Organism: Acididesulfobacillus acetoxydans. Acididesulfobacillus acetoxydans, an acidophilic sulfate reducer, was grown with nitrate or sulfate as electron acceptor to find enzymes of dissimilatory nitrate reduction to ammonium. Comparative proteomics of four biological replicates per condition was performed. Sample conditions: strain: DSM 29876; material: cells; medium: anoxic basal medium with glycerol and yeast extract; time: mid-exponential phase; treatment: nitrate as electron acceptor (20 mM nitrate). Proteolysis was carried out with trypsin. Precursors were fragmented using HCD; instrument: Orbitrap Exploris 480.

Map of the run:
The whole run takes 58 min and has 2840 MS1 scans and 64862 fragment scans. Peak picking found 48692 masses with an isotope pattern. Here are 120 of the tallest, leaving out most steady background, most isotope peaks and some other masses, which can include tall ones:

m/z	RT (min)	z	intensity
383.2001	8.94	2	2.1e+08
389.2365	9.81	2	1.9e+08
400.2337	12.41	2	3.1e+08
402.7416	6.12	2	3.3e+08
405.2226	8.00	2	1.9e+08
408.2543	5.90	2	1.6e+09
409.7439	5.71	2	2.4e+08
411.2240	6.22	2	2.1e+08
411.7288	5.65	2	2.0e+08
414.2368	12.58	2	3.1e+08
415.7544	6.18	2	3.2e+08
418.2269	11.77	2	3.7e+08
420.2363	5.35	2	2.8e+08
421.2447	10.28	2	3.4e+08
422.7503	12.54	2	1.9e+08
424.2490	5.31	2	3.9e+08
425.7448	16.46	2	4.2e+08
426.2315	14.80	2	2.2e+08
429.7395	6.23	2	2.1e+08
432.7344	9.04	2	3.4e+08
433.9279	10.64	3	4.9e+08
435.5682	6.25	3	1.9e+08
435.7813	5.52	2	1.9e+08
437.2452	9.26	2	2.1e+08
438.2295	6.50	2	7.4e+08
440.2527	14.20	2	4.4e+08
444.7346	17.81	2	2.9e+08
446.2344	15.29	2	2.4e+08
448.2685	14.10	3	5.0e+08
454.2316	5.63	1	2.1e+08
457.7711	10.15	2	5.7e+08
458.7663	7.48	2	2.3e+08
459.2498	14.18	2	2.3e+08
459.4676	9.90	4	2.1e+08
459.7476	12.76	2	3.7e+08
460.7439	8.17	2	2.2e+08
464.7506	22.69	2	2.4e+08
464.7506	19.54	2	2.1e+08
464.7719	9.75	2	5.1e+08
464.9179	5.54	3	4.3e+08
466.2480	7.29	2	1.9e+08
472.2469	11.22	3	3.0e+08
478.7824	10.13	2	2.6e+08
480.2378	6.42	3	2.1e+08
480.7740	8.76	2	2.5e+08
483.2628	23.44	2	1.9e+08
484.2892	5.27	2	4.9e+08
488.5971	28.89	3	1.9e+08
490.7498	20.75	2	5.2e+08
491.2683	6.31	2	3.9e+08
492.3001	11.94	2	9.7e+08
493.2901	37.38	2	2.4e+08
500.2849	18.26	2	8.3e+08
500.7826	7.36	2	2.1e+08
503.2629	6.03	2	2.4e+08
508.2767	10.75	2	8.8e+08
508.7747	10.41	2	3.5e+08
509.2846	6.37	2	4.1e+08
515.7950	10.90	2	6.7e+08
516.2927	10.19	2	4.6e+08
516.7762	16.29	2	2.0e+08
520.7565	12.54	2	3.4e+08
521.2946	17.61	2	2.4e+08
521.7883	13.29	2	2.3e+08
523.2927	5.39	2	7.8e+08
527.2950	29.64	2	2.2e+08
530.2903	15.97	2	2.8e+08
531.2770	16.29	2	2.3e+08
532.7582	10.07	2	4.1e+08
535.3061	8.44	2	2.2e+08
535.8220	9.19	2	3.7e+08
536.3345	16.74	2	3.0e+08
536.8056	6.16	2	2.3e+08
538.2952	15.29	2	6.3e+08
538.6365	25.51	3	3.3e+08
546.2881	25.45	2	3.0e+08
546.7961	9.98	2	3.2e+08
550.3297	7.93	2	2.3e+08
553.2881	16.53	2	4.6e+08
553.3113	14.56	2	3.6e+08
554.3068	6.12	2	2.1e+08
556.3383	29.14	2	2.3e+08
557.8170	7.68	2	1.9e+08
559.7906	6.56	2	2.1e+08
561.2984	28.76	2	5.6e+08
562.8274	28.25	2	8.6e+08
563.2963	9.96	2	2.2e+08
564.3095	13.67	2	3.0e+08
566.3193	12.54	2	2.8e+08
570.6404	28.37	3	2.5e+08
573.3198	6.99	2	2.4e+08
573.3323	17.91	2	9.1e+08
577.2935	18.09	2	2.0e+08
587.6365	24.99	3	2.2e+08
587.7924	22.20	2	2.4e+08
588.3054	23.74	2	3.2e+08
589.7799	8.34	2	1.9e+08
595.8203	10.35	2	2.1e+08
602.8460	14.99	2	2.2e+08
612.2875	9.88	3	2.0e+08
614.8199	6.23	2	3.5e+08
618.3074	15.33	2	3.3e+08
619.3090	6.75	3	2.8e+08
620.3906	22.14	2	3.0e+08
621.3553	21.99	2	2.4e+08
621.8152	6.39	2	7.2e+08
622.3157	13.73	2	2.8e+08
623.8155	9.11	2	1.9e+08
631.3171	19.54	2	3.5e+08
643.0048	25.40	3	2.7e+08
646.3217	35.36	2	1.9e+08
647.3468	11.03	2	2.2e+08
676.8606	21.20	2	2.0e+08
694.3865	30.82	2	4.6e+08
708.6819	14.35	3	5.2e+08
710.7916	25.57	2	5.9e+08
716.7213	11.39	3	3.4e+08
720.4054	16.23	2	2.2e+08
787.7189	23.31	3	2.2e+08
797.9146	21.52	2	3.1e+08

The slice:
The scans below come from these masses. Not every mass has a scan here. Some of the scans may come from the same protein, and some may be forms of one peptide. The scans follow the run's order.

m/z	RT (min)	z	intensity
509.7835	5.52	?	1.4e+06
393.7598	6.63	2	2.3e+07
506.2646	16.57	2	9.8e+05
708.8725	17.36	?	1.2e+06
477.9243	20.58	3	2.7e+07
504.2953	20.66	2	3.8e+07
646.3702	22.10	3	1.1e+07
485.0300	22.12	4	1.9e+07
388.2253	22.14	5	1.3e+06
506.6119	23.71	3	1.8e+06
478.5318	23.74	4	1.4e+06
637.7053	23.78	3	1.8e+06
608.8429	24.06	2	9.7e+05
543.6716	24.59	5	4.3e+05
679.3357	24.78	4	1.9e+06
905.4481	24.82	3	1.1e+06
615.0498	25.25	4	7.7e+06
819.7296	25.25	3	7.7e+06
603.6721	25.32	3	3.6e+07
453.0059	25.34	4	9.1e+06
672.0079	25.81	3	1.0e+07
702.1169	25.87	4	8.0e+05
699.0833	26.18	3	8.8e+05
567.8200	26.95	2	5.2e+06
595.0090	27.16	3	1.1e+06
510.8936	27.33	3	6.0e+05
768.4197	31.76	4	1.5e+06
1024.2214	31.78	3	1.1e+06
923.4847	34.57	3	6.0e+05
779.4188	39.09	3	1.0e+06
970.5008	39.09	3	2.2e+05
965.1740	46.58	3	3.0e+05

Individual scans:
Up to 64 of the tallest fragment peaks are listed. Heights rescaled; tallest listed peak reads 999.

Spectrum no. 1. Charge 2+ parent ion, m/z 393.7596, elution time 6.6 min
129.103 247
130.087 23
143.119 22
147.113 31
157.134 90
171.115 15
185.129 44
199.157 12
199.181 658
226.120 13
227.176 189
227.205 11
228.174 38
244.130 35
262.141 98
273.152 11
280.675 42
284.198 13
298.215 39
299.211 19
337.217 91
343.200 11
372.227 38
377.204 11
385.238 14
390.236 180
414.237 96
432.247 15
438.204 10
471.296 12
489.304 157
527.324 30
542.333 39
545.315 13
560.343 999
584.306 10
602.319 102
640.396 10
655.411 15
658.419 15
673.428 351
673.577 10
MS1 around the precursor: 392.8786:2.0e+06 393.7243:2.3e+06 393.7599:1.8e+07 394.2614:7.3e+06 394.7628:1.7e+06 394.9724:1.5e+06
Peak labels: 147.113 -> y1, 262.141 -> y2, 390.236 -> y3, 489.304 -> y4, 560.343 -> y5, 280.675 -> y5^2, 673.428 -> y6, 337.217 -> y6^2, 227.176 -> b2, 298.215 -> b3, 129.103 -> y1-H2O, 130.087 -> y1-NH3, 244.130 -> y2-H2O, 372.227 -> y3-H2O, 471.296 -> y4-H2O, 542.333 -> y5-H2O, 655.411 -> y6-H2O, 199.181 -> a2, 143.119 -> internal AV-CO, 157.134 -> internal LA-CO, 171.115 -> internal AV, 185.129 -> internal LA, 228.174 -> internal VK, 284.198 -> internal LAV, 299.211 -> internal AVK, 343.200 -> internal VKD, 414.237 -> internal AVKD
Proposed sequence: LLAVKDK - secure

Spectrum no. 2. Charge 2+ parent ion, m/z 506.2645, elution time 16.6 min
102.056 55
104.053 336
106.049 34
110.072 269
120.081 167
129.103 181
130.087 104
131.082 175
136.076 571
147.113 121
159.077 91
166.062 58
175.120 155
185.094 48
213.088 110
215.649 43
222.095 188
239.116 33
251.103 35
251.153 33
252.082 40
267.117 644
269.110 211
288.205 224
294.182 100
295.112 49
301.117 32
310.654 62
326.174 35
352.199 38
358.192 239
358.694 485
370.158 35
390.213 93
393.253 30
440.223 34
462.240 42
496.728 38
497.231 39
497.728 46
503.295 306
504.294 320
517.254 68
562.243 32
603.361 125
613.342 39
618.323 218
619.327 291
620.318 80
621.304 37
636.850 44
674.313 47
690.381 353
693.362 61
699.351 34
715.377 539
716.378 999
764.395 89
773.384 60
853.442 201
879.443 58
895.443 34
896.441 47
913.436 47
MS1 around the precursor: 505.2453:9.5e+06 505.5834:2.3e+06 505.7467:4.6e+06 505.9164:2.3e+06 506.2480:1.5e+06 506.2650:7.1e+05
Peak labels: 175.120 -> y1, 288.205 -> y2, 690.381 -> y6, 853.442 -> y7, 159.077 -> b2, 131.082 -> a2, 136.076 -> Imm-Y
Proposed sequence: SAYSVTDIR - probable
Likely co-fragmented peptide: MHTIHMAGNEVFK, 3+, precursor 505.58. Ions: 147.113 -> y1, 269.110 -> b2, 294.182 -> y2, 370.158 -> b3, 393.253 -> y3, 693.362 -> y6, 764.395 -> y7, 895.443 -> y8

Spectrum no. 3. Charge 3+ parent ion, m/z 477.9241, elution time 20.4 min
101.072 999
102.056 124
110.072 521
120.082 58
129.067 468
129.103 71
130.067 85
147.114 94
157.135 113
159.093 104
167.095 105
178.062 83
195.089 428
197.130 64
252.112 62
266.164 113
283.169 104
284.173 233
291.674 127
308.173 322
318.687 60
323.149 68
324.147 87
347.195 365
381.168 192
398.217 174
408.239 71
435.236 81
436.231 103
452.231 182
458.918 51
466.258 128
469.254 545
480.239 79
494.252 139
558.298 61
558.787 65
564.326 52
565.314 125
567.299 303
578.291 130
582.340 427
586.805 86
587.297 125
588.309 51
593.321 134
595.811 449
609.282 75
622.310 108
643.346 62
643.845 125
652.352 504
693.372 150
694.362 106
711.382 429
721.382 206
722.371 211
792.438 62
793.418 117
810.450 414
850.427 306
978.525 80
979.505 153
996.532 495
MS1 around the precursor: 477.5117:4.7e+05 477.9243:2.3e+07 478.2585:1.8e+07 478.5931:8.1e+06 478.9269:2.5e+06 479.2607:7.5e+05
Peak labels: 147.114 -> y1, 284.173 -> y2, 398.217 -> y3, 469.254 -> y4, 582.340 -> y5, 291.674 -> y5^2, 711.382 -> y6, 810.450 -> y7, 996.532 -> y8, 567.299 -> y9^2, 595.811 -> y10^2, 652.352 -> y11^2, 435.236 -> y11^3, 458.918 -> y12^3, 129.067 -> b2, 436.231 -> b5, 622.310 -> b6, 721.382 -> b7, 850.427 -> b8, 129.103 -> y1-H2O, 266.164 -> y2-H2O, 452.231 -> y4-NH3, 565.314 -> y5-NH3, 693.372 -> y6-H2O, 694.362 -> y6-NH3, 792.438 -> y7-H2O, 793.418 -> y7-NH3, 978.525 -> y8-H2O, 979.505 -> y8-NH3, 558.298 -> y9-H2O^2, 558.787 -> y9-NH3^2, 586.805 -> y10-H2O^2, 587.297 -> y10-NH3^2, 643.346 -> y11-H2O^2, 643.845 -> y11-NH3^2, 101.072 -> a2, 408.239 -> a5, 167.095 -> internal GH-CO, 195.089 -> internal GH, 252.112 -> internal NH, 308.173 -> internal LGH, 323.149 -> internal ANH, 324.147 -> internal HW, 381.168 -> internal GHW, 480.239 -> internal GHWV, 494.252 -> internal LGHW, 102.056 -> Imm-E, 110.072 -> Imm-H, 159.093 -> Imm-W
Proposed sequence: GALGHWVEIANHK - secure

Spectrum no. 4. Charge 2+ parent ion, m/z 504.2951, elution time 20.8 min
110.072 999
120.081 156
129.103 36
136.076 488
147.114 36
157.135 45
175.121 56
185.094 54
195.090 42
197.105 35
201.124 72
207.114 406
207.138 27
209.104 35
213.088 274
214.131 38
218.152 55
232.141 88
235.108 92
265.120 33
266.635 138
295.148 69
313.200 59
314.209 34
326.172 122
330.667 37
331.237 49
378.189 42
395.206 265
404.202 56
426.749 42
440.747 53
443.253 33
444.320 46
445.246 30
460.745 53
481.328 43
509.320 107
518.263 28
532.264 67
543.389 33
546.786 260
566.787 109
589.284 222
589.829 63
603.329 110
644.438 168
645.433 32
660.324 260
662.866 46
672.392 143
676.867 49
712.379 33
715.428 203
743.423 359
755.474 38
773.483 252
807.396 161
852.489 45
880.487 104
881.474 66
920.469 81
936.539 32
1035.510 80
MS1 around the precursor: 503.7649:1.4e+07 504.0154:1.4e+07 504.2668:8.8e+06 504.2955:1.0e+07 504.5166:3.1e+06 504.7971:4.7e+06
Peak labels: 147.114 -> y1, 218.152 -> y2, 331.237 -> y3, 444.320 -> y4, 543.389 -> y5, 644.438 -> y6, 773.483 -> y7, 936.539 -> y8, 235.108 -> b2, 129.103 -> y1-H2O, 201.124 -> y2-NH3, 314.209 -> y3-NH3, 755.474 -> y7-H2O, 207.114 -> a2, 443.253 -> internal ETVL, 136.076 -> Imm-Y
Proposed sequence: AYETVLLAK - secure
Likely co-fragmented peptide: GRVPVYAHPDLFAGHYGR, 4+, precursor 503.76. Ions: 175.121 -> y1, 214.131 -> b2, 232.141 -> y2, 313.200 -> b3, 395.206 -> y3, 509.320 -> b5, 532.264 -> y4, 589.284 -> y5, 660.324 -> y6, 672.392 -> b6, 743.423 -> b7, 807.396 -> y7, 880.487 -> b8, 1035.510 -> y9

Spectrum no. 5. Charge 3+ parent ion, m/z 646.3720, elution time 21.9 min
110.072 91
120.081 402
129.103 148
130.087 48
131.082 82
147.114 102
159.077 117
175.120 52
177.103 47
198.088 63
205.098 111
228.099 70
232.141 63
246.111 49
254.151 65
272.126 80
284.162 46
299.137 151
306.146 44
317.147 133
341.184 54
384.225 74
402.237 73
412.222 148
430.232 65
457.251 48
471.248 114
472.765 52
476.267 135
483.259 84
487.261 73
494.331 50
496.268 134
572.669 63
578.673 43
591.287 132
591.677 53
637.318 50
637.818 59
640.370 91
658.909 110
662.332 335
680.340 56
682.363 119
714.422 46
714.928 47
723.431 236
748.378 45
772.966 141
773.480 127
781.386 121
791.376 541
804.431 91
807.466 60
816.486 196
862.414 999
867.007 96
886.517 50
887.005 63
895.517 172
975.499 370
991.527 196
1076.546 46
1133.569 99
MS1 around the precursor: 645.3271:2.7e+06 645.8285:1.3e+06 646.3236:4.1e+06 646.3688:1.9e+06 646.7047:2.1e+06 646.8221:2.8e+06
Peak labels: 147.114 -> y1, 494.331 -> y8^2, 658.909 -> y11^2, 723.431 -> y12^2, 772.966 -> y13^2, 816.486 -> y14^2, 867.007 -> y15^2, 895.517 -> y16^2, 205.098 -> b2, 306.146 -> b3, 129.103 -> y1-H2O, 130.087 -> y1-NH3, 714.422 -> y12-H2O^2, 886.517 -> y16-H2O^2, 177.103 -> a2, 640.370 -> precursor-H2O^3, 228.099 -> internal GTS-H2O, 246.111 -> internal GTS, 120.081 -> Imm-F, 714.928 -> y12-H2O^2 isotope
Proposed sequence: FGTSVETLDKLRPAFKK - secure
Likely co-fragmented peptide: ASGTLAEADMLGR, 2+, precursor 646.32. Ions: 159.077 -> b2, 175.120 -> y1, 232.141 -> y2, 317.147 -> b4, 430.232 -> b5, 476.267 -> y4, 662.332 -> y6, 791.376 -> y7, 862.414 -> y8, 975.499 -> y9, 1076.546 -> y10, 1133.569 -> y11

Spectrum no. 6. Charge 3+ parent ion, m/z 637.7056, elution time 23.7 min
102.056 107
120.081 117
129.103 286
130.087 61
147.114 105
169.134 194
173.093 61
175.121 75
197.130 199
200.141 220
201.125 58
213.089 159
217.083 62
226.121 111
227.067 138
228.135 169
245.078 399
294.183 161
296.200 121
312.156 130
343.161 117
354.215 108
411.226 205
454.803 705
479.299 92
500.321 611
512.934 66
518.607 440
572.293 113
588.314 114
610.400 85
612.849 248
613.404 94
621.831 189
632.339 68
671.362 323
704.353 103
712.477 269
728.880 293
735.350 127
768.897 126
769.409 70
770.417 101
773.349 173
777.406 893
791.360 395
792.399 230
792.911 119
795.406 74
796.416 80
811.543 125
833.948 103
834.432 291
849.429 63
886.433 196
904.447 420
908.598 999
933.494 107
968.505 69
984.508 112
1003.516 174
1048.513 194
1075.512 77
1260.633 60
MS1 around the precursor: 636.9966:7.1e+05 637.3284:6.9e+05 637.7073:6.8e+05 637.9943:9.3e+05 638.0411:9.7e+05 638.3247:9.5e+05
Peak labels: 147.114 -> y1, 500.321 -> y4, 613.404 -> y5, 712.477 -> y6, 811.543 -> y7, 908.598 -> y8, 454.803 -> y8^2, 791.360 -> b7, 904.447 -> b8, 1003.516 -> b9, 129.103 -> y1-H2O, 130.087 -> y1-NH3, 773.349 -> b7-H2O, 886.433 -> b8-H2O, 102.056 -> a1, 296.200 -> internal VPV, 354.215 -> internal PQK, 120.081 -> Imm-F
Proposed sequence: EGKFAEEIVPVVIPQKK - secure

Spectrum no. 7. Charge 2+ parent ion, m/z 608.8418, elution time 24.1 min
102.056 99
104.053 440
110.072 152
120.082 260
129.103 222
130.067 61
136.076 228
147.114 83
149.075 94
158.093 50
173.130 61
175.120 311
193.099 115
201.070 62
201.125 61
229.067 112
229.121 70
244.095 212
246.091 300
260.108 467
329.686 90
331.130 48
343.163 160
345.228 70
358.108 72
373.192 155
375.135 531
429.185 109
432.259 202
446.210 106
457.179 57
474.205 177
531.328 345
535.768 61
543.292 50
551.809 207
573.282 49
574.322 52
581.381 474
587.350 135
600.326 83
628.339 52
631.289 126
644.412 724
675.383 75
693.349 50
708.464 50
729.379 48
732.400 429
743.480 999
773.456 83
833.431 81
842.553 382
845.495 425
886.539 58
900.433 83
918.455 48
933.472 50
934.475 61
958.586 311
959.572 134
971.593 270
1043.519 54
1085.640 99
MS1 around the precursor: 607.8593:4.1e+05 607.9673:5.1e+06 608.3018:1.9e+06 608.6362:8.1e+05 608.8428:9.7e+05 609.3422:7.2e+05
Peak labels: 175.120 -> y1, 345.228 -> y3, 432.259 -> y4, 531.328 -> y5, 644.412 -> y6, 743.480 -> y7, 842.553 -> y8, 971.593 -> y9, 1085.640 -> y10, 246.091 -> b2, 375.135 -> b3, 474.205 -> b4, 158.093 -> y1-NH3, 229.067 -> b2-NH3, 358.108 -> b3-NH3, 457.179 -> b4-NH3, 446.210 -> a4, 600.326 -> precursor-NH3^2, 201.125 -> internal EV-CO, 229.121 -> internal EV, 244.095 -> internal NE, 343.163 -> internal NEV, 102.056 -> Imm-E, 104.053 -> Imm-M
Proposed sequence: MNEVVIVSAVR - secure

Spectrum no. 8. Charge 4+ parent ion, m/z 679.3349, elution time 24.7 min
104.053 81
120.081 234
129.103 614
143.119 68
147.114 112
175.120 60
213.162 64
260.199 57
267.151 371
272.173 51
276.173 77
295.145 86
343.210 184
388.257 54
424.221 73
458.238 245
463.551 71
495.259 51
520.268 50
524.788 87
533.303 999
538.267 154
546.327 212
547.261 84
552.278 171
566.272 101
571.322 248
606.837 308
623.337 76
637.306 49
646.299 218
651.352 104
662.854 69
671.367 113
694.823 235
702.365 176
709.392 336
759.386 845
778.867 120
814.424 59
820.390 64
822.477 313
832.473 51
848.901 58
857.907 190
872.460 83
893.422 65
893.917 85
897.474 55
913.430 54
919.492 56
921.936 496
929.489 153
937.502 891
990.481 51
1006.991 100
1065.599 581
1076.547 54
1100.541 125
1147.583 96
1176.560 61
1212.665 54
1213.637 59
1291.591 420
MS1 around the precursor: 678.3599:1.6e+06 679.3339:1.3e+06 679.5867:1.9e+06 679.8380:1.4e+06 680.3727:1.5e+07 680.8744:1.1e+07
Peak labels: 175.120 -> y1, 272.173 -> y2, 343.210 -> y3, 458.238 -> y4, 571.322 -> y5, 702.365 -> y6, 759.386 -> y7, 872.460 -> y8, 929.489 -> y9, 623.337 -> b5, 990.481 -> b8, 1176.560 -> b9, 1291.591 -> b10, 646.299 -> b10^2, 694.823 -> b11^2, 463.551 -> b11^3, 778.867 -> b13^2, 857.907 -> b15^2, 893.422 -> b16^2, 921.936 -> b17^2, 1006.991 -> b19^2, 520.268 -> y11-H2O^2, 820.390 -> b14-H2O^2, 848.901 -> b15-H2O^2, 913.430 -> b17-NH3^2, 424.221 -> internal PPATG, 495.259 -> internal PPATGA, 104.053 -> Imm-M, 893.917 -> b16^2 isotope
Proposed sequence: TRIHDTEHWDPPATGAGIGMIDAPR - secure

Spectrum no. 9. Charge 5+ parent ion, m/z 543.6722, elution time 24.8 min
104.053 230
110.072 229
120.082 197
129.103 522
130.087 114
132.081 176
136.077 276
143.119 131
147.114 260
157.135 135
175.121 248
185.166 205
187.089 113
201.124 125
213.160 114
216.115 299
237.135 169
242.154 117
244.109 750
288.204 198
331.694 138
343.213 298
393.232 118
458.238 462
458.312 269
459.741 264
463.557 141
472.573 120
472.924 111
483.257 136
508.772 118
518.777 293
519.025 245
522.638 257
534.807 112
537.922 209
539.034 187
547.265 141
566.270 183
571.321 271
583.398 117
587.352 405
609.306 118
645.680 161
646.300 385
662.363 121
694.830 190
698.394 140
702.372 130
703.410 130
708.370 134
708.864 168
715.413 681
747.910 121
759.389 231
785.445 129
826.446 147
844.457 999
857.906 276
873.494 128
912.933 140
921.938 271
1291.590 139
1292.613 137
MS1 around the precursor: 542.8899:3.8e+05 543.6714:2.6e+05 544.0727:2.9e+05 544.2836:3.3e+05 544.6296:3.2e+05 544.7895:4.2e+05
Same neutral mass as scan 8, at another charge and at about the same time. Recurring here: that scan's b15^2, b17^2, y1, y3, y4, y5, y6 and y7.
Peak labels: 175.121 -> y1, 343.213 -> y3, 458.238 -> y4, 571.321 -> y5, 702.372 -> y6, 759.389 -> y7, 1291.590 -> b10, 646.300 -> b10^2, 694.830 -> b11^2, 463.557 -> b11^3, 857.906 -> b15^2, 921.938 -> b17^2, 912.933 -> b17-H2O^2, 242.154 -> internal AGI, 104.053 -> Imm-M, 110.072 -> Imm-H
Proposed sequence: TRIHDTEHWDPPATGAGIGMIDAPR - probable

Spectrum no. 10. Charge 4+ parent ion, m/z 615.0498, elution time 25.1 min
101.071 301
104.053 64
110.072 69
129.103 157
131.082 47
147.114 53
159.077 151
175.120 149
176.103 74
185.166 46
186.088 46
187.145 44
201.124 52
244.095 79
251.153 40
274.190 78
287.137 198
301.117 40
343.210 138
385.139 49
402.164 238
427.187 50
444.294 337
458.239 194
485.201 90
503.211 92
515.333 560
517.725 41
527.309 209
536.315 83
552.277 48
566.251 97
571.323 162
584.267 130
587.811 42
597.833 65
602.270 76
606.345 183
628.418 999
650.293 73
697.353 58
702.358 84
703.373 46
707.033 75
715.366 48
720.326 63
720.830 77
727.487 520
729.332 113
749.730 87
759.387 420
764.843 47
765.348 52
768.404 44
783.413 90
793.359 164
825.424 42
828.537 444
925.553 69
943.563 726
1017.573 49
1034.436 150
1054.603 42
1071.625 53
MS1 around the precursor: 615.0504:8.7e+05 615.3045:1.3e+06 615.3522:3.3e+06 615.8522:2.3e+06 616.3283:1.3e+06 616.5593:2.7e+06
Against scan 8, the neutral mass is about 257.14 Da lighter. Shared peaks include that scan's y1, y3, y4, y5, y6 and y7. Shifted by that mass, divided by the ion's charge: that scan's b10 to 1034.436 (b8 here), b10^2 to 517.725 (b8^2 here), b11^2 to 566.251 (b9^2 here), b13^2 to 650.293 (b11^2 here), b15^2 to 729.332 (b13^2 here).
Peak labels: 175.120 -> y1, 343.210 -> y3, 458.239 -> y4, 571.323 -> y5, 702.358 -> y6, 759.387 -> y7, 251.153 -> b2, 1034.436 -> b8, 517.725 -> b8^2, 566.251 -> b9^2, 650.293 -> b11^2, 729.332 -> b13^2, 764.843 -> b14^2, 793.359 -> b15^2, 703.373 -> y15-H2O^2, 720.326 -> b13-H2O^2, 186.088 -> internal GAG, 104.053 -> Imm-M, 110.072 -> Imm-H, 720.830 -> b13-H2O^2 isotope, 765.348 -> b14^2 isotope
Proposed sequence: IHDTEHWDPPATGAGIGMIDAPR - secure
Likely co-fragmented peptide: TGQDTVLAGIVR, 2+, precursor 615.35. Ions: 159.077 -> b2, 274.190 -> y2, 287.137 -> b3, 402.164 -> b4, 444.294 -> y4, 503.211 -> b5, 515.333 -> y5, 628.418 -> y6, 715.366 -> b7, 727.487 -> y7, 828.537 -> y8, 943.563 -> y9, 1071.625 -> y10

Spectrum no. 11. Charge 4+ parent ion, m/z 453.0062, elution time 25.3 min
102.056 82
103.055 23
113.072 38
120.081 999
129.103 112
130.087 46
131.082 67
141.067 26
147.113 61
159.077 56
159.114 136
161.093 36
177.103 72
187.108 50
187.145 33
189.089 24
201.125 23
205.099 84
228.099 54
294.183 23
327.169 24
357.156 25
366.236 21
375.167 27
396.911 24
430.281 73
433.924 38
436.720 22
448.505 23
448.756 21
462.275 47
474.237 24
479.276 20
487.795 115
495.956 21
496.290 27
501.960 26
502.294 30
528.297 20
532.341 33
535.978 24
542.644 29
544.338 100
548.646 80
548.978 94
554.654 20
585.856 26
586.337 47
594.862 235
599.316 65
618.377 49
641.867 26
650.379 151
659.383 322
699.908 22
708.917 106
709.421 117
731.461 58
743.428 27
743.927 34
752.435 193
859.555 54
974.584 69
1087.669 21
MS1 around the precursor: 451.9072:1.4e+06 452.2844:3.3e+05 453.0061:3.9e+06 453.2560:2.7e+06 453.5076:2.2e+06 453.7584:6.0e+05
Compared with scan 5, the neutral mass is about 128.10 Da lighter. Recurring here: scan 5's b2 and y1. Shifted by that mass, divided by the ion's charge: that scan's y8^2 to 430.281 (y7^2 here), y11^2 to 594.862 (y10^2 here), y12^2 to 659.383 (y11^2 here), y13^2 to 708.917 (y12^2 here), y14^2 to 752.435 (y13^2 here).
Peak labels: 147.113 -> y1, 294.183 -> y2, 462.275 -> y4, 618.377 -> y5, 731.461 -> y6, 366.236 -> y6^2, 859.555 -> y7, 430.281 -> y7^2, 974.584 -> y8, 487.795 -> y8^2, 1087.669 -> y9, 544.338 -> y9^2, 594.862 -> y10^2, 396.911 -> y10^3, 659.383 -> y11^2, 708.917 -> y12^2, 752.435 -> y13^2, 501.960 -> y13^3, 554.654 -> y15^3, 205.099 -> b2, 129.103 -> y1-H2O, 130.087 -> y1-NH3, 585.856 -> y10-H2O^2, 650.379 -> y11-H2O^2, 699.908 -> y12-H2O^2, 743.428 -> y13-H2O^2, 743.927 -> y13-NH3^2, 375.167 -> b4-H2O, 474.237 -> b5-H2O, 177.103 -> a2, 448.505 -> precursor-H2O^4, 131.082 -> internal GT-CO, 141.067 -> internal GT-H2O, 159.077 -> internal GT, 159.114 -> internal SV-CO, 161.093 -> internal TS-CO, 187.108 -> internal SV, 189.089 -> internal TS, 102.056 -> Imm-E, 120.081 -> Imm-F, 448.756 -> precursor-H2O^4 isotope, 502.294 -> y13^3 isotope, 709.421 -> y12^2 isotope
Proposed sequence: FGTSVETLDKLRPAFK - secure

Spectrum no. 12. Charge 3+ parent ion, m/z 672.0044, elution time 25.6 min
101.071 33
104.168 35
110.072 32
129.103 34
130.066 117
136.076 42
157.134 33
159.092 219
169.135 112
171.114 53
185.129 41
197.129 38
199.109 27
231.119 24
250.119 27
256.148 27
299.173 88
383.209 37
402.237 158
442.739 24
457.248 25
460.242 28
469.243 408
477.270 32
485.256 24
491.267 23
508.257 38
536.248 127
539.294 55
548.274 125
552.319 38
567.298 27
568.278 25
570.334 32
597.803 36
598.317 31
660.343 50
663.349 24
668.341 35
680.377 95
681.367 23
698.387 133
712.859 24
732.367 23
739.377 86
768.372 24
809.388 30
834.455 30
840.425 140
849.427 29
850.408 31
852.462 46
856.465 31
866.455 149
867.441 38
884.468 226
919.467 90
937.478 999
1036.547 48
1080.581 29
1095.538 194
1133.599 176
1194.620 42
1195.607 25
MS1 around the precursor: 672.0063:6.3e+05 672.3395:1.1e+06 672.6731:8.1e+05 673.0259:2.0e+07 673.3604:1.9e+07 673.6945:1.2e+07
Peak labels: 1095.538 -> y9, 548.274 -> y9^2, 1194.620 -> y10, 597.803 -> y10^2, 712.859 -> y12^2, 185.129 -> b2, 299.173 -> b3, 919.467 -> b8, 768.372 -> y13-NH3^2, 849.427 -> y14-H2O^2, 157.134 -> a2, 101.071 -> Imm-Q, 110.072 -> Imm-H, 136.076 -> Imm-Y, 159.092 -> Imm-W
Proposed sequence: IANYQMVVPTTWNHSPR - probable

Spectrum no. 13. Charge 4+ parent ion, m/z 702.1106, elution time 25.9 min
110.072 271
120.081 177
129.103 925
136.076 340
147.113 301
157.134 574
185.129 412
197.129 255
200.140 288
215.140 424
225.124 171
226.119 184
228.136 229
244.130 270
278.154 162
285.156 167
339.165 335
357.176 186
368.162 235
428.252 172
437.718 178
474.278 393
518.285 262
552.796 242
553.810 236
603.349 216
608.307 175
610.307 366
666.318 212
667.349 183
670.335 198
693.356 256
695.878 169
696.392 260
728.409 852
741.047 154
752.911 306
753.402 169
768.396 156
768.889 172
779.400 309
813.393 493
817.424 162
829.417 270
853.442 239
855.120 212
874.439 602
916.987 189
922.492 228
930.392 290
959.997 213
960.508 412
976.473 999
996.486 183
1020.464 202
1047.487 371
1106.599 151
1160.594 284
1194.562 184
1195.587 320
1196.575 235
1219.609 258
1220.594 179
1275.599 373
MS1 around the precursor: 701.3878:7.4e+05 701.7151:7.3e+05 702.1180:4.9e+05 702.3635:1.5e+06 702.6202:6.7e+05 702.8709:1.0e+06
Peak labels: 728.409 -> y8, 922.492 -> y10, 518.285 -> y11^2, 1106.599 -> y12, 553.810 -> y12^2, 603.349 -> y13^2, 695.878 -> y16^2, 752.911 -> y17^2, 916.987 -> y20^2, 741.047 -> y23^3, 779.400 -> y24^3, 855.120 -> y26^3, 357.176 -> b3, 693.356 -> b20^3, 225.124 -> b2-H2O, 339.165 -> b3-H2O, 215.140 -> a2, 228.136 -> internal GAV, 285.156 -> internal LNG, 110.072 -> Imm-H
Proposed sequence: ELNLDMEKTNLNGGAVALGHPIGASGAR - probable
Likely co-fragmented peptide: KDLAYFGEFGTR, 2+, precursor 702.36. Ions: 244.130 -> b2, 428.252 -> b4, 813.393 -> y7, 1047.487 -> y9, 1275.599 -> y11

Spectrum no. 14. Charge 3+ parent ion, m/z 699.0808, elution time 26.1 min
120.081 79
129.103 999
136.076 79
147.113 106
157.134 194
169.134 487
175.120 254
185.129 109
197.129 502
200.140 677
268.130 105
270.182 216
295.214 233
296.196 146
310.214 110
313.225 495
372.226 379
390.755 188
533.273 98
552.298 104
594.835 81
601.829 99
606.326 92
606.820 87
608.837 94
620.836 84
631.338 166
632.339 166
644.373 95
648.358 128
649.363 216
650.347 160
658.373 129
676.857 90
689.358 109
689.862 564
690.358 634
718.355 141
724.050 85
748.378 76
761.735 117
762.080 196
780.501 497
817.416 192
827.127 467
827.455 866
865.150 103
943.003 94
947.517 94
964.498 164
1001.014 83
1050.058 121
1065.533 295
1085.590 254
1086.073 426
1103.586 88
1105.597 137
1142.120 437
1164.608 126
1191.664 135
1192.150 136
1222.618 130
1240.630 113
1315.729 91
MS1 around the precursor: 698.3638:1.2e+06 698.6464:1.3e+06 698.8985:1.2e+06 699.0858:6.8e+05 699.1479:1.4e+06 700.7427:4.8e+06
Peak labels: 147.113 -> y1, 372.226 -> y3, 780.501 -> y7, 390.755 -> y7^2, 185.129 -> b2, 313.225 -> b3, 1103.586 -> b10, 552.298 -> b10^2, 608.837 -> b11^2, 1315.729 -> b12, 658.373 -> b12^2, 129.103 -> y1-H2O, 295.214 -> b3-H2O, 296.196 -> b3-NH3, 649.363 -> b12-H2O^2, 157.134 -> a2, 310.214 -> internal IVP, 120.081 -> Imm-F
Proposed sequence: AIKEGKFAEEIVPVVIPQK - probable
Likely co-fragmented peptide: AKIPVIAVDRPAEGPIVTFVGRDNEK, 4+, precursor 698.65. Ions: 200.140 -> b2, 718.355 -> y6, 817.416 -> y7, 1065.533 -> y9, 1164.608 -> y10

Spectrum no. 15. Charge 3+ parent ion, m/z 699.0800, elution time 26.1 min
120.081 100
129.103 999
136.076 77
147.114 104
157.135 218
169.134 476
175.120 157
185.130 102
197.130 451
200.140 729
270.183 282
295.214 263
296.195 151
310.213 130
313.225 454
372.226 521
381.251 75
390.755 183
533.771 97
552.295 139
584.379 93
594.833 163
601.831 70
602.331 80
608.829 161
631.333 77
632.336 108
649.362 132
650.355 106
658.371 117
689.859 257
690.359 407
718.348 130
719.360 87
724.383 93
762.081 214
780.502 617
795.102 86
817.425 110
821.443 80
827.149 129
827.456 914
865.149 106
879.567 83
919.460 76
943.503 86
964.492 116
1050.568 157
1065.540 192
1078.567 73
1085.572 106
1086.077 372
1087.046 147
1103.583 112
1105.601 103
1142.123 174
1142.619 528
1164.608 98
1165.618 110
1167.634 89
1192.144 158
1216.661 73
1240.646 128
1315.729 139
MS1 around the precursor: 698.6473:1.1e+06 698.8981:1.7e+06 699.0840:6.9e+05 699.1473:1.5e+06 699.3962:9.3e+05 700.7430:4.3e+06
Same precursor as scan 14 and at about the same time. Recurring here: that scan's b10^2, b11^2, b12, b12^2, y1, y3, y7 and y7^2.
Peak labels: 147.114 -> y1, 372.226 -> y3, 584.379 -> y5, 780.502 -> y7, 390.755 -> y7^2, 879.567 -> y8, 185.130 -> b2, 313.225 -> b3, 1103.583 -> b10, 552.295 -> b10^2, 1216.661 -> b11, 608.829 -> b11^2, 1315.729 -> b12, 658.371 -> b12^2, 129.103 -> y1-H2O, 295.214 -> b3-H2O, 296.195 -> b3-NH3, 1085.572 -> b10-H2O, 649.362 -> b12-H2O^2, 157.135 -> a2, 310.213 -> internal IVP, 120.081 -> Imm-F
Proposed sequence: AIKEGKFAEEIVPVVIPQK - probable
Likely co-fragmented peptide: AKIPVIAVDRPAEGPIVTFVGRDNEK, 4+, precursor 698.65. Ions: 200.140 -> b2, 718.348 -> y6, 817.425 -> y7, 964.492 -> y8, 1065.540 -> y9, 1164.608 -> y10

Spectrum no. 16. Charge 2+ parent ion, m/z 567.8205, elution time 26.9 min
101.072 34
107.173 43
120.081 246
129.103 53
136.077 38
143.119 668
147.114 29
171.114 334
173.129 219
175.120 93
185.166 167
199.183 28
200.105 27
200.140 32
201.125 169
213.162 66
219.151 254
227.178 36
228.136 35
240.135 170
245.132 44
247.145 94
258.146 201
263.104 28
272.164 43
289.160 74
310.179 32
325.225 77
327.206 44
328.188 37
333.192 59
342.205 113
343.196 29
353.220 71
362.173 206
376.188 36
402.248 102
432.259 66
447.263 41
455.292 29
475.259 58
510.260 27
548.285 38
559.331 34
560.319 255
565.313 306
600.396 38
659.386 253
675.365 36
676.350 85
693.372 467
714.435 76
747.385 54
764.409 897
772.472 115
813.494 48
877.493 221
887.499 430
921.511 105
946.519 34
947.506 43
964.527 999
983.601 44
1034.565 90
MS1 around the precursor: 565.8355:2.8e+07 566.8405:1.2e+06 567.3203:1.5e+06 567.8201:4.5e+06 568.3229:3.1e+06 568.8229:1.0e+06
Peak labels: 175.120 -> y1, 289.160 -> y2, 402.248 -> y3, 565.313 -> y4, 693.372 -> y5, 764.409 -> y6, 877.493 -> y7, 964.527 -> y8, 171.114 -> b2, 258.146 -> b3, 548.285 -> y4-NH3, 676.350 -> y5-NH3, 747.385 -> y6-NH3, 946.519 -> y8-H2O, 947.506 -> y8-NH3, 240.135 -> b3-H2O, 353.220 -> b4-H2O, 143.119 -> a2, 173.129 -> internal SL-CO, 200.105 -> internal AQ, 200.140 -> internal LN-CO, 201.125 -> internal SL, 228.136 -> internal LN, 272.164 -> internal SLA, 101.072 -> Imm-Q, 136.077 -> Imm-Y
Proposed sequence: AVSLAQYLNR - secure

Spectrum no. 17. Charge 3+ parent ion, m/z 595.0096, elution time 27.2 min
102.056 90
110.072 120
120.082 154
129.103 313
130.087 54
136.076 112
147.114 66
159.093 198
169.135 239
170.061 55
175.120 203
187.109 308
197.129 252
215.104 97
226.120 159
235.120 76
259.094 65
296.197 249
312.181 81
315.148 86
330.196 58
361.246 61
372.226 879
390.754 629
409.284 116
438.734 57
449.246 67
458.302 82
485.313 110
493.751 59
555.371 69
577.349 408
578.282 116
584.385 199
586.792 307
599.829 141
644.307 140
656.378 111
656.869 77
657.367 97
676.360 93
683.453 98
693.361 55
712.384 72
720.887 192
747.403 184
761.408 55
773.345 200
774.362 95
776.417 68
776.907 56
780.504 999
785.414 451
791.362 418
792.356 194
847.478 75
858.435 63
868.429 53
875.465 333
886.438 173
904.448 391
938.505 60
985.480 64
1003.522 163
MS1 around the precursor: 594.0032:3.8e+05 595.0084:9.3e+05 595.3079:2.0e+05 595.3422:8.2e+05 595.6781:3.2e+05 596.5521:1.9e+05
Relative to scan 6, this peptide measures about 128.09 Da lighter. The peaks in common include scan 6's b7, b8, b9 and y1. Moved by the same mass: scan 6's y4 to 372.226 (y3 here), y5 to 485.313 (y4 here), y6 to 584.385 (y5 here), y7 to 683.453 (y6 here), y8 to 780.504 (y7 here).
Peak labels: 147.114 -> y1, 372.226 -> y3, 485.313 -> y4, 584.385 -> y5, 683.453 -> y6, 780.504 -> y7, 390.754 -> y7^2, 791.362 -> b7, 904.448 -> b8, 1003.522 -> b9, 129.103 -> y1-H2O, 130.087 -> y1-NH3, 644.307 -> b6-H2O, 773.345 -> b7-H2O, 886.438 -> b8-H2O, 493.751 -> b9-NH3^2, 102.056 -> a1, 169.135 -> internal VP-CO, 197.129 -> internal VP, 226.120 -> internal PQ, 259.094 -> internal EE, 296.197 -> internal VPV, 409.284 -> internal IVPV, 120.082 -> Imm-F
Proposed sequence: EGKFAEEIVPVVIPQK - secure

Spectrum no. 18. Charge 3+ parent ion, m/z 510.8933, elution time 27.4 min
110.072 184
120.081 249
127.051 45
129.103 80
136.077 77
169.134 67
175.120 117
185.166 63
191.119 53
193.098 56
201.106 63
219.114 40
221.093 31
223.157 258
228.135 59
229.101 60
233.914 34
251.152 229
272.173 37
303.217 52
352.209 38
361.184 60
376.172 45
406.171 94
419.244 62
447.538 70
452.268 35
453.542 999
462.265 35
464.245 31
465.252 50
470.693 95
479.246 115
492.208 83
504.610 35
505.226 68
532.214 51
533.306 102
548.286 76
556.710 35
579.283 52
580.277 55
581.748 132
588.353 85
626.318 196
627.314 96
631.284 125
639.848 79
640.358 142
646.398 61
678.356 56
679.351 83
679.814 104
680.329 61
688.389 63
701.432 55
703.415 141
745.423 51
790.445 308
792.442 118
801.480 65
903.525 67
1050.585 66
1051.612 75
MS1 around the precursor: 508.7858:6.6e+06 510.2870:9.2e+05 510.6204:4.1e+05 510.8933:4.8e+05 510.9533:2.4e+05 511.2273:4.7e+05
Peak labels: 175.120 -> y1, 272.173 -> y2, 419.244 -> y3, 548.286 -> y4, 532.214 -> y8^2, 581.748 -> y9^2, 631.284 -> y10^2, 679.814 -> y11^2, 453.542 -> y11^3, 120.081 -> Imm-F
Proposed sequence: GDPVVFSQDEFPR and a calcium ion in place of two protons (+37.947 Da), position not fixed by the fragments - uncertain

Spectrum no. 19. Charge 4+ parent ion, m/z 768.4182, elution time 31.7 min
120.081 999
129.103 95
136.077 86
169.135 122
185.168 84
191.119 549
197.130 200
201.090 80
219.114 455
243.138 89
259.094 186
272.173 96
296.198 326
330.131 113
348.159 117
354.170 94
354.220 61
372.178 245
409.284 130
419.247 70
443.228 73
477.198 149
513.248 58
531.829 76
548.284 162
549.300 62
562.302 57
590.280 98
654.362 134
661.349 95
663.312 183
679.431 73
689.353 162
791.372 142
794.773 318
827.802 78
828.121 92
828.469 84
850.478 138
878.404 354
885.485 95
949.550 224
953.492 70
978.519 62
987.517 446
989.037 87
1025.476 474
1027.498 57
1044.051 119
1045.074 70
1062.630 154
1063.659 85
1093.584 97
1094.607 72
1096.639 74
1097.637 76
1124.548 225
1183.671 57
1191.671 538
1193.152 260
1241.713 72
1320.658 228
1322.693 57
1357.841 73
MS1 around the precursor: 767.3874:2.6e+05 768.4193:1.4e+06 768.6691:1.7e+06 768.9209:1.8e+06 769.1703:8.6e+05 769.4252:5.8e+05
Peak labels: 272.173 -> y2, 419.247 -> y3, 548.284 -> y4, 663.312 -> y5, 791.372 -> y6, 878.404 -> y7, 1025.476 -> y8, 513.248 -> y8^2, 1124.548 -> y9, 1320.658 -> y11, 987.517 -> y17^2, 1044.051 -> y18^2, 1093.584 -> y19^2, 1191.671 -> y21^2, 794.773 -> y21^3, 827.802 -> y22^3, 219.114 -> b2, 348.159 -> b3, 477.198 -> b4, 590.280 -> b5, 689.353 -> b6, 885.485 -> b8, 1097.637 -> b10, 978.519 -> y17-H2O^2, 191.119 -> a2, 169.135 -> internal VP-CO, 197.130 -> internal VP, 201.090 -> internal AE, 243.138 -> internal EI, 259.094 -> internal EE, 296.198 -> internal VPV, 330.131 -> internal AEE, 354.170 -> internal EEI-H2O, 372.178 -> internal EEI, 409.284 -> internal IVPV, 654.362 -> internal PQKKGD, 120.081 -> Imm-F
Proposed sequence: FAEEIVPVVIPQKKGDPVVFSQDEFPR - secure

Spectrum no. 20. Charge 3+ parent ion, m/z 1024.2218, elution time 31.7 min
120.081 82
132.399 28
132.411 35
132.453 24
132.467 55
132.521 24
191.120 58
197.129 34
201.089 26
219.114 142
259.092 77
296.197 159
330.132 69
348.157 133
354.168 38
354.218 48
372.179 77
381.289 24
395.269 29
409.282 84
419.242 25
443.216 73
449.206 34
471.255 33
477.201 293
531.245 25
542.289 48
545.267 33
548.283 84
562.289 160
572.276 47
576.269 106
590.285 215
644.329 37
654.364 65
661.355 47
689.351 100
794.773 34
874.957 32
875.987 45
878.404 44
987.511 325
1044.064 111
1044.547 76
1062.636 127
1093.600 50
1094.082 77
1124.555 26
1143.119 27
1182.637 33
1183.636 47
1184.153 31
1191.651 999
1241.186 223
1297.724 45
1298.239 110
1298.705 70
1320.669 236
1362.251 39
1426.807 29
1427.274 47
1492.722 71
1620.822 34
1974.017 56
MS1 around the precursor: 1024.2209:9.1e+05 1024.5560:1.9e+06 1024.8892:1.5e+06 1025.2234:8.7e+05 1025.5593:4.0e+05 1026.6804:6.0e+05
Same neutral mass as scan 19, at another charge and at about the same time. Recurring here: that scan's y4, y7, y9, y11, y17^2, y18^2, y19^2 and y21^2.
Peak labels: 419.242 -> y3, 548.283 -> y4, 878.404 -> y7, 1124.555 -> y9, 1320.669 -> y11, 1492.722 -> y13, 1620.822 -> y14, 874.957 -> y15^2, 1974.017 -> y17, 987.511 -> y17^2, 1044.064 -> y18^2, 1093.600 -> y19^2, 1143.119 -> y20^2, 1191.651 -> y21^2, 1241.186 -> y22^2, 1297.724 -> y23^2, 1362.251 -> y24^2, 219.114 -> b2, 348.157 -> b3, 477.201 -> b4, 590.285 -> b5, 689.351 -> b6, 875.987 -> b16^2, 1182.637 -> y21-H2O^2, 572.276 -> b5-H2O, 191.120 -> a2, 449.206 -> a4, 562.289 -> a5, 661.355 -> a6, 197.129 -> internal VP, 201.089 -> internal AE, 259.092 -> internal EE, 296.197 -> internal VPV, 330.132 -> internal AEE, 354.168 -> internal EEI-H2O, 354.218 -> internal PQK, 372.179 -> internal EEI, 395.269 -> internal VPVV, 409.282 -> internal IVPV, 443.216 -> internal AEEI, 654.364 -> internal PQKKGD, 120.081 -> Imm-F
Proposed sequence: FAEEIVPVVIPQKKGDPVVFSQDEFPR - secure

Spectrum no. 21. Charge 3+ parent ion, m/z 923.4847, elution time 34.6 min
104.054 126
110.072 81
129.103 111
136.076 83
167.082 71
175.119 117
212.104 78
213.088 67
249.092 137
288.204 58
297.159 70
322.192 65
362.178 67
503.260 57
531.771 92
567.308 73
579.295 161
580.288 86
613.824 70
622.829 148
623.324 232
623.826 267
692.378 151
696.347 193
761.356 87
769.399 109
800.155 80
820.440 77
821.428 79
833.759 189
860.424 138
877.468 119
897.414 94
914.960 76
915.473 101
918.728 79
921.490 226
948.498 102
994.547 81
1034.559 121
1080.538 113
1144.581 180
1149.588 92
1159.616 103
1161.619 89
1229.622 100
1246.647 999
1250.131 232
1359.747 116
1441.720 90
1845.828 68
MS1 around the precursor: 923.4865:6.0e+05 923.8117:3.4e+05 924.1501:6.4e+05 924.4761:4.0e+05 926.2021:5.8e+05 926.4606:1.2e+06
Peak labels: 175.119 -> y1, 322.192 -> y2, 579.295 -> y4, 692.378 -> y5, 820.440 -> y6, 921.490 -> y7, 1034.559 -> y8, 1149.588 -> y9, 1246.647 -> y10, 623.826 -> y10^2, 1359.747 -> y11, 877.468 -> b8, 948.498 -> b9, 503.260 -> b10^2, 531.771 -> b11^2, 1161.619 -> b12, 1229.622 -> y10-NH3, 761.356 -> b7-NH3, 860.424 -> b8-NH3, 1144.581 -> b12-NH3, 622.829 -> b13-H2O^2, 623.324 -> b13-NH3^2, 696.347 -> b14-H2O^2, 915.473 -> b18-H2O^2, 213.088 -> internal PD, 249.092 -> internal TM(ox), 362.178 -> internal TM(ox)L, 104.054 -> Imm-M, 110.072 -> Imm-H
Proposed sequence: QPHQSSIVAGGVTM(ox)LPDITQIEQFR - probable

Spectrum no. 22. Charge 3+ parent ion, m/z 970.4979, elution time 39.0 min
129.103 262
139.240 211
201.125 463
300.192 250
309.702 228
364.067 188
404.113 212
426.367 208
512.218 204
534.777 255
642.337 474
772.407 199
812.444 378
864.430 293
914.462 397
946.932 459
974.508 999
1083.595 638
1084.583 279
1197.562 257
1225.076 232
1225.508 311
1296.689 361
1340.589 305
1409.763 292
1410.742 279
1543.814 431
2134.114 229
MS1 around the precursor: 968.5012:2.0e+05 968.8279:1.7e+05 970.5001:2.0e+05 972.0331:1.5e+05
Peak labels: 642.337 -> y6, 812.444 -> y8, 1083.595 -> y11, 1296.689 -> y13, 534.777 -> b10^2, 1197.562 -> b11, 1409.763 -> b13, 864.430 -> b16^2, 300.192 -> internal VLS
Proposed sequence: RAGITPEEVDEVIM(ox)GNVLSAGLGQNPAR - probable

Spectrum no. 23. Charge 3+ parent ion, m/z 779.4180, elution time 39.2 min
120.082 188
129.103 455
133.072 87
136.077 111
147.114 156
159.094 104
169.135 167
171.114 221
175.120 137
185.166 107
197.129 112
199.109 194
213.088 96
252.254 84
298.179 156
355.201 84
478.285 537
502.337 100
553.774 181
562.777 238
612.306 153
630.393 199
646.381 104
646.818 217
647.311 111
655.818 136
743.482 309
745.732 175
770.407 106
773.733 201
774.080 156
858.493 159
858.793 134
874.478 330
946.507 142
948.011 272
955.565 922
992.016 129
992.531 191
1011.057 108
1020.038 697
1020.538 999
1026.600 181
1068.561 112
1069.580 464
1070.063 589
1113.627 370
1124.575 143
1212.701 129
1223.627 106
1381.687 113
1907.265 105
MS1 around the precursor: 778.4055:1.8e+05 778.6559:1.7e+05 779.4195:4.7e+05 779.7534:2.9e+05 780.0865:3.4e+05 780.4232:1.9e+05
Peak labels: no ion series assigned
Proposed sequence: unidentified

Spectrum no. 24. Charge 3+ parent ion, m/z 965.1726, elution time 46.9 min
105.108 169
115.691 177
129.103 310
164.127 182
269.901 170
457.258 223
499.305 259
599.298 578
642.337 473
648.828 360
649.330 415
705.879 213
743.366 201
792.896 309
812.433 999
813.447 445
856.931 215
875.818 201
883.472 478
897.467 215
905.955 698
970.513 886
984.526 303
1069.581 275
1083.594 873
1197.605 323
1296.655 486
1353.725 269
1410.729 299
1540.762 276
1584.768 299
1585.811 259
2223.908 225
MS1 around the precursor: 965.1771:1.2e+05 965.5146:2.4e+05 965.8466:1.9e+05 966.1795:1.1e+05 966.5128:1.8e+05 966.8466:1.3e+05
Relative to scan 22, this peptide measures about 15.98 Da lighter. The peaks in common include scan 22's y6, y8 and y11.
Peak labels: 457.258 -> y4, 642.337 -> y6, 812.433 -> y8, 883.472 -> y9, 970.513 -> y10, 1083.594 -> y11, 1353.725 -> y14, 499.305 -> b5, 599.298 -> b11^2, 1296.655 -> b12, 648.828 -> b12^2, 1540.762 -> b14, 905.955 -> b17^2, 649.330 -> b12^2 isotope
Proposed sequence: RAGITPEEVDEVIMGNVLSAGLGQNPAR - probable

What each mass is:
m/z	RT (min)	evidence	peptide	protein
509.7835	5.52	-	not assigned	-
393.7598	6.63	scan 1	LLAVKDK	Ferredoxin hydrogenase (A0A8S0WWC6)
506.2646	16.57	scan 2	SAYSVTDIR	Dipeptide epimerase (A0A8S0XYP6)
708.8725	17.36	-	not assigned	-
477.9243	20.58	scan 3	GALGHWVEIANHK	Ferredoxin hydrogenase (A0A8S0WWC6)
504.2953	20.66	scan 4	AYETVLLAK	Ferredoxin hydrogenase (A0A8S0WWC6)
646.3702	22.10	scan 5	FGTSVETLDKLRPAFKK	Acetyl-CoA acetyltransferase (A0A8S0XVR6)
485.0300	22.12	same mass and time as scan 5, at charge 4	FGTSVETLDKLRPAFKK	Acetyl-CoA acetyltransferase (A0A8S0XVR6)
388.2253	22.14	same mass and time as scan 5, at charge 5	FGTSVETLDKLRPAFKK	Acetyl-CoA acetyltransferase (A0A8S0XVR6)
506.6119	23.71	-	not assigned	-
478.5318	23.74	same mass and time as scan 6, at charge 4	EGKFAEEIVPVVIPQKK	Acetyl-CoA acetyltransferase (A0A8S0XVR6)
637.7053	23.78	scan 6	EGKFAEEIVPVVIPQKK	Acetyl-CoA acetyltransferase (A0A8S0XVR6)
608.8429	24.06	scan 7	MNEVVIVSAVR	Acetyl-CoA acetyltransferase (A0A8S0XVR6)
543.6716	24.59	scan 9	TRIHDTEHWDPPATGAGIGMIDAPR	Ferredoxin hydrogenase (A0A8S0WWC6)
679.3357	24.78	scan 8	TRIHDTEHWDPPATGAGIGMIDAPR	Ferredoxin hydrogenase (A0A8S0WWC6)
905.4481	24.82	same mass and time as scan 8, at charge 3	TRIHDTEHWDPPATGAGIGMIDAPR	Ferredoxin hydrogenase (A0A8S0WWC6)
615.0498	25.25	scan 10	IHDTEHWDPPATGAGIGMIDAPR	Ferredoxin hydrogenase (A0A8S0WWC6)
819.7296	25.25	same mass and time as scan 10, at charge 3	IHDTEHWDPPATGAGIGMIDAPR	Ferredoxin hydrogenase (A0A8S0WWC6)
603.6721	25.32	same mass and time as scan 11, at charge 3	FGTSVETLDKLRPAFK	Acetyl-CoA acetyltransferase (A0A8S0XVR6)
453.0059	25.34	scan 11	FGTSVETLDKLRPAFK	Acetyl-CoA acetyltransferase (A0A8S0XVR6)
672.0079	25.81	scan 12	IANYQMVVPTTWNHSPR	Ferredoxin hydrogenase (A0A8S0WWC6)
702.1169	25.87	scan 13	ELNLDMEKTNLNGGAVALGHPIGASGAR	Acetyl-CoA acetyltransferase (A0A8S0XVR6)
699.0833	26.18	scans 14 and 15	AIKEGKFAEEIVPVVIPQK	Acetyl-CoA acetyltransferase (A0A8S0XVR6)
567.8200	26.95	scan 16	AVSLAQYLNR	Dipeptide epimerase (A0A8S0XYP6)
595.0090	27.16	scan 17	EGKFAEEIVPVVIPQK	Acetyl-CoA acetyltransferase (A0A8S0XVR6)
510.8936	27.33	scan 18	GDPVVFSQDEFPR with a calcium ion in place of two protons (+37.947 Da); the site is not settled (only a guess)	Acetyl-CoA acetyltransferase (A0A8S0XVR6), if the peptide is right
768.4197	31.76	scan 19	FAEEIVPVVIPQKKGDPVVFSQDEFPR	Acetyl-CoA acetyltransferase (A0A8S0XVR6)
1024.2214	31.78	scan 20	FAEEIVPVVIPQKKGDPVVFSQDEFPR	Acetyl-CoA acetyltransferase (A0A8S0XVR6)
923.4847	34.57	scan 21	QPHQSSIVAGGVTM(ox)LPDITQIEQFR	Ferredoxin hydrogenase (A0A8S0WWC6)
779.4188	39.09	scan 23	not assigned	-
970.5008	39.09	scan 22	RAGITPEEVDEVIM(ox)GNVLSAGLGQNPAR	Acetyl-CoA acetyltransferase (A0A8S0XVR6)
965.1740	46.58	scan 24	RAGITPEEVDEVIMGNVLSAGLGQNPAR	Acetyl-CoA acetyltransferase (A0A8S0XVR6)

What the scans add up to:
- Scans 1, 3, 4, 8, 9, 10, 12 and 21: 7 peptides of Ferredoxin hydrogenase (DEACI_0833, A0A8S0WWC6). These scans cover residues 132-138, 196-220, 381-389 and 407-461 of its 519 residues.
- Scans 2 and 16: 2 peptides of Dipeptide epimerase (DEACI_1991, A0A8S0XYP6). These scans cover residues 26-34 and 119-128 of its 361 residues.
- Scans 5, 6, 7, 11, 13, 14, 15, 17, 19, 20, 22 and 24: 9 peptides of Acetyl-CoA acetyltransferase (DEACI_1120, A0A8S0XVR6). These scans cover residues 1-11, 40-67, 189-238 and 330-357 of its 392 residues. Scan 18 may belong here too.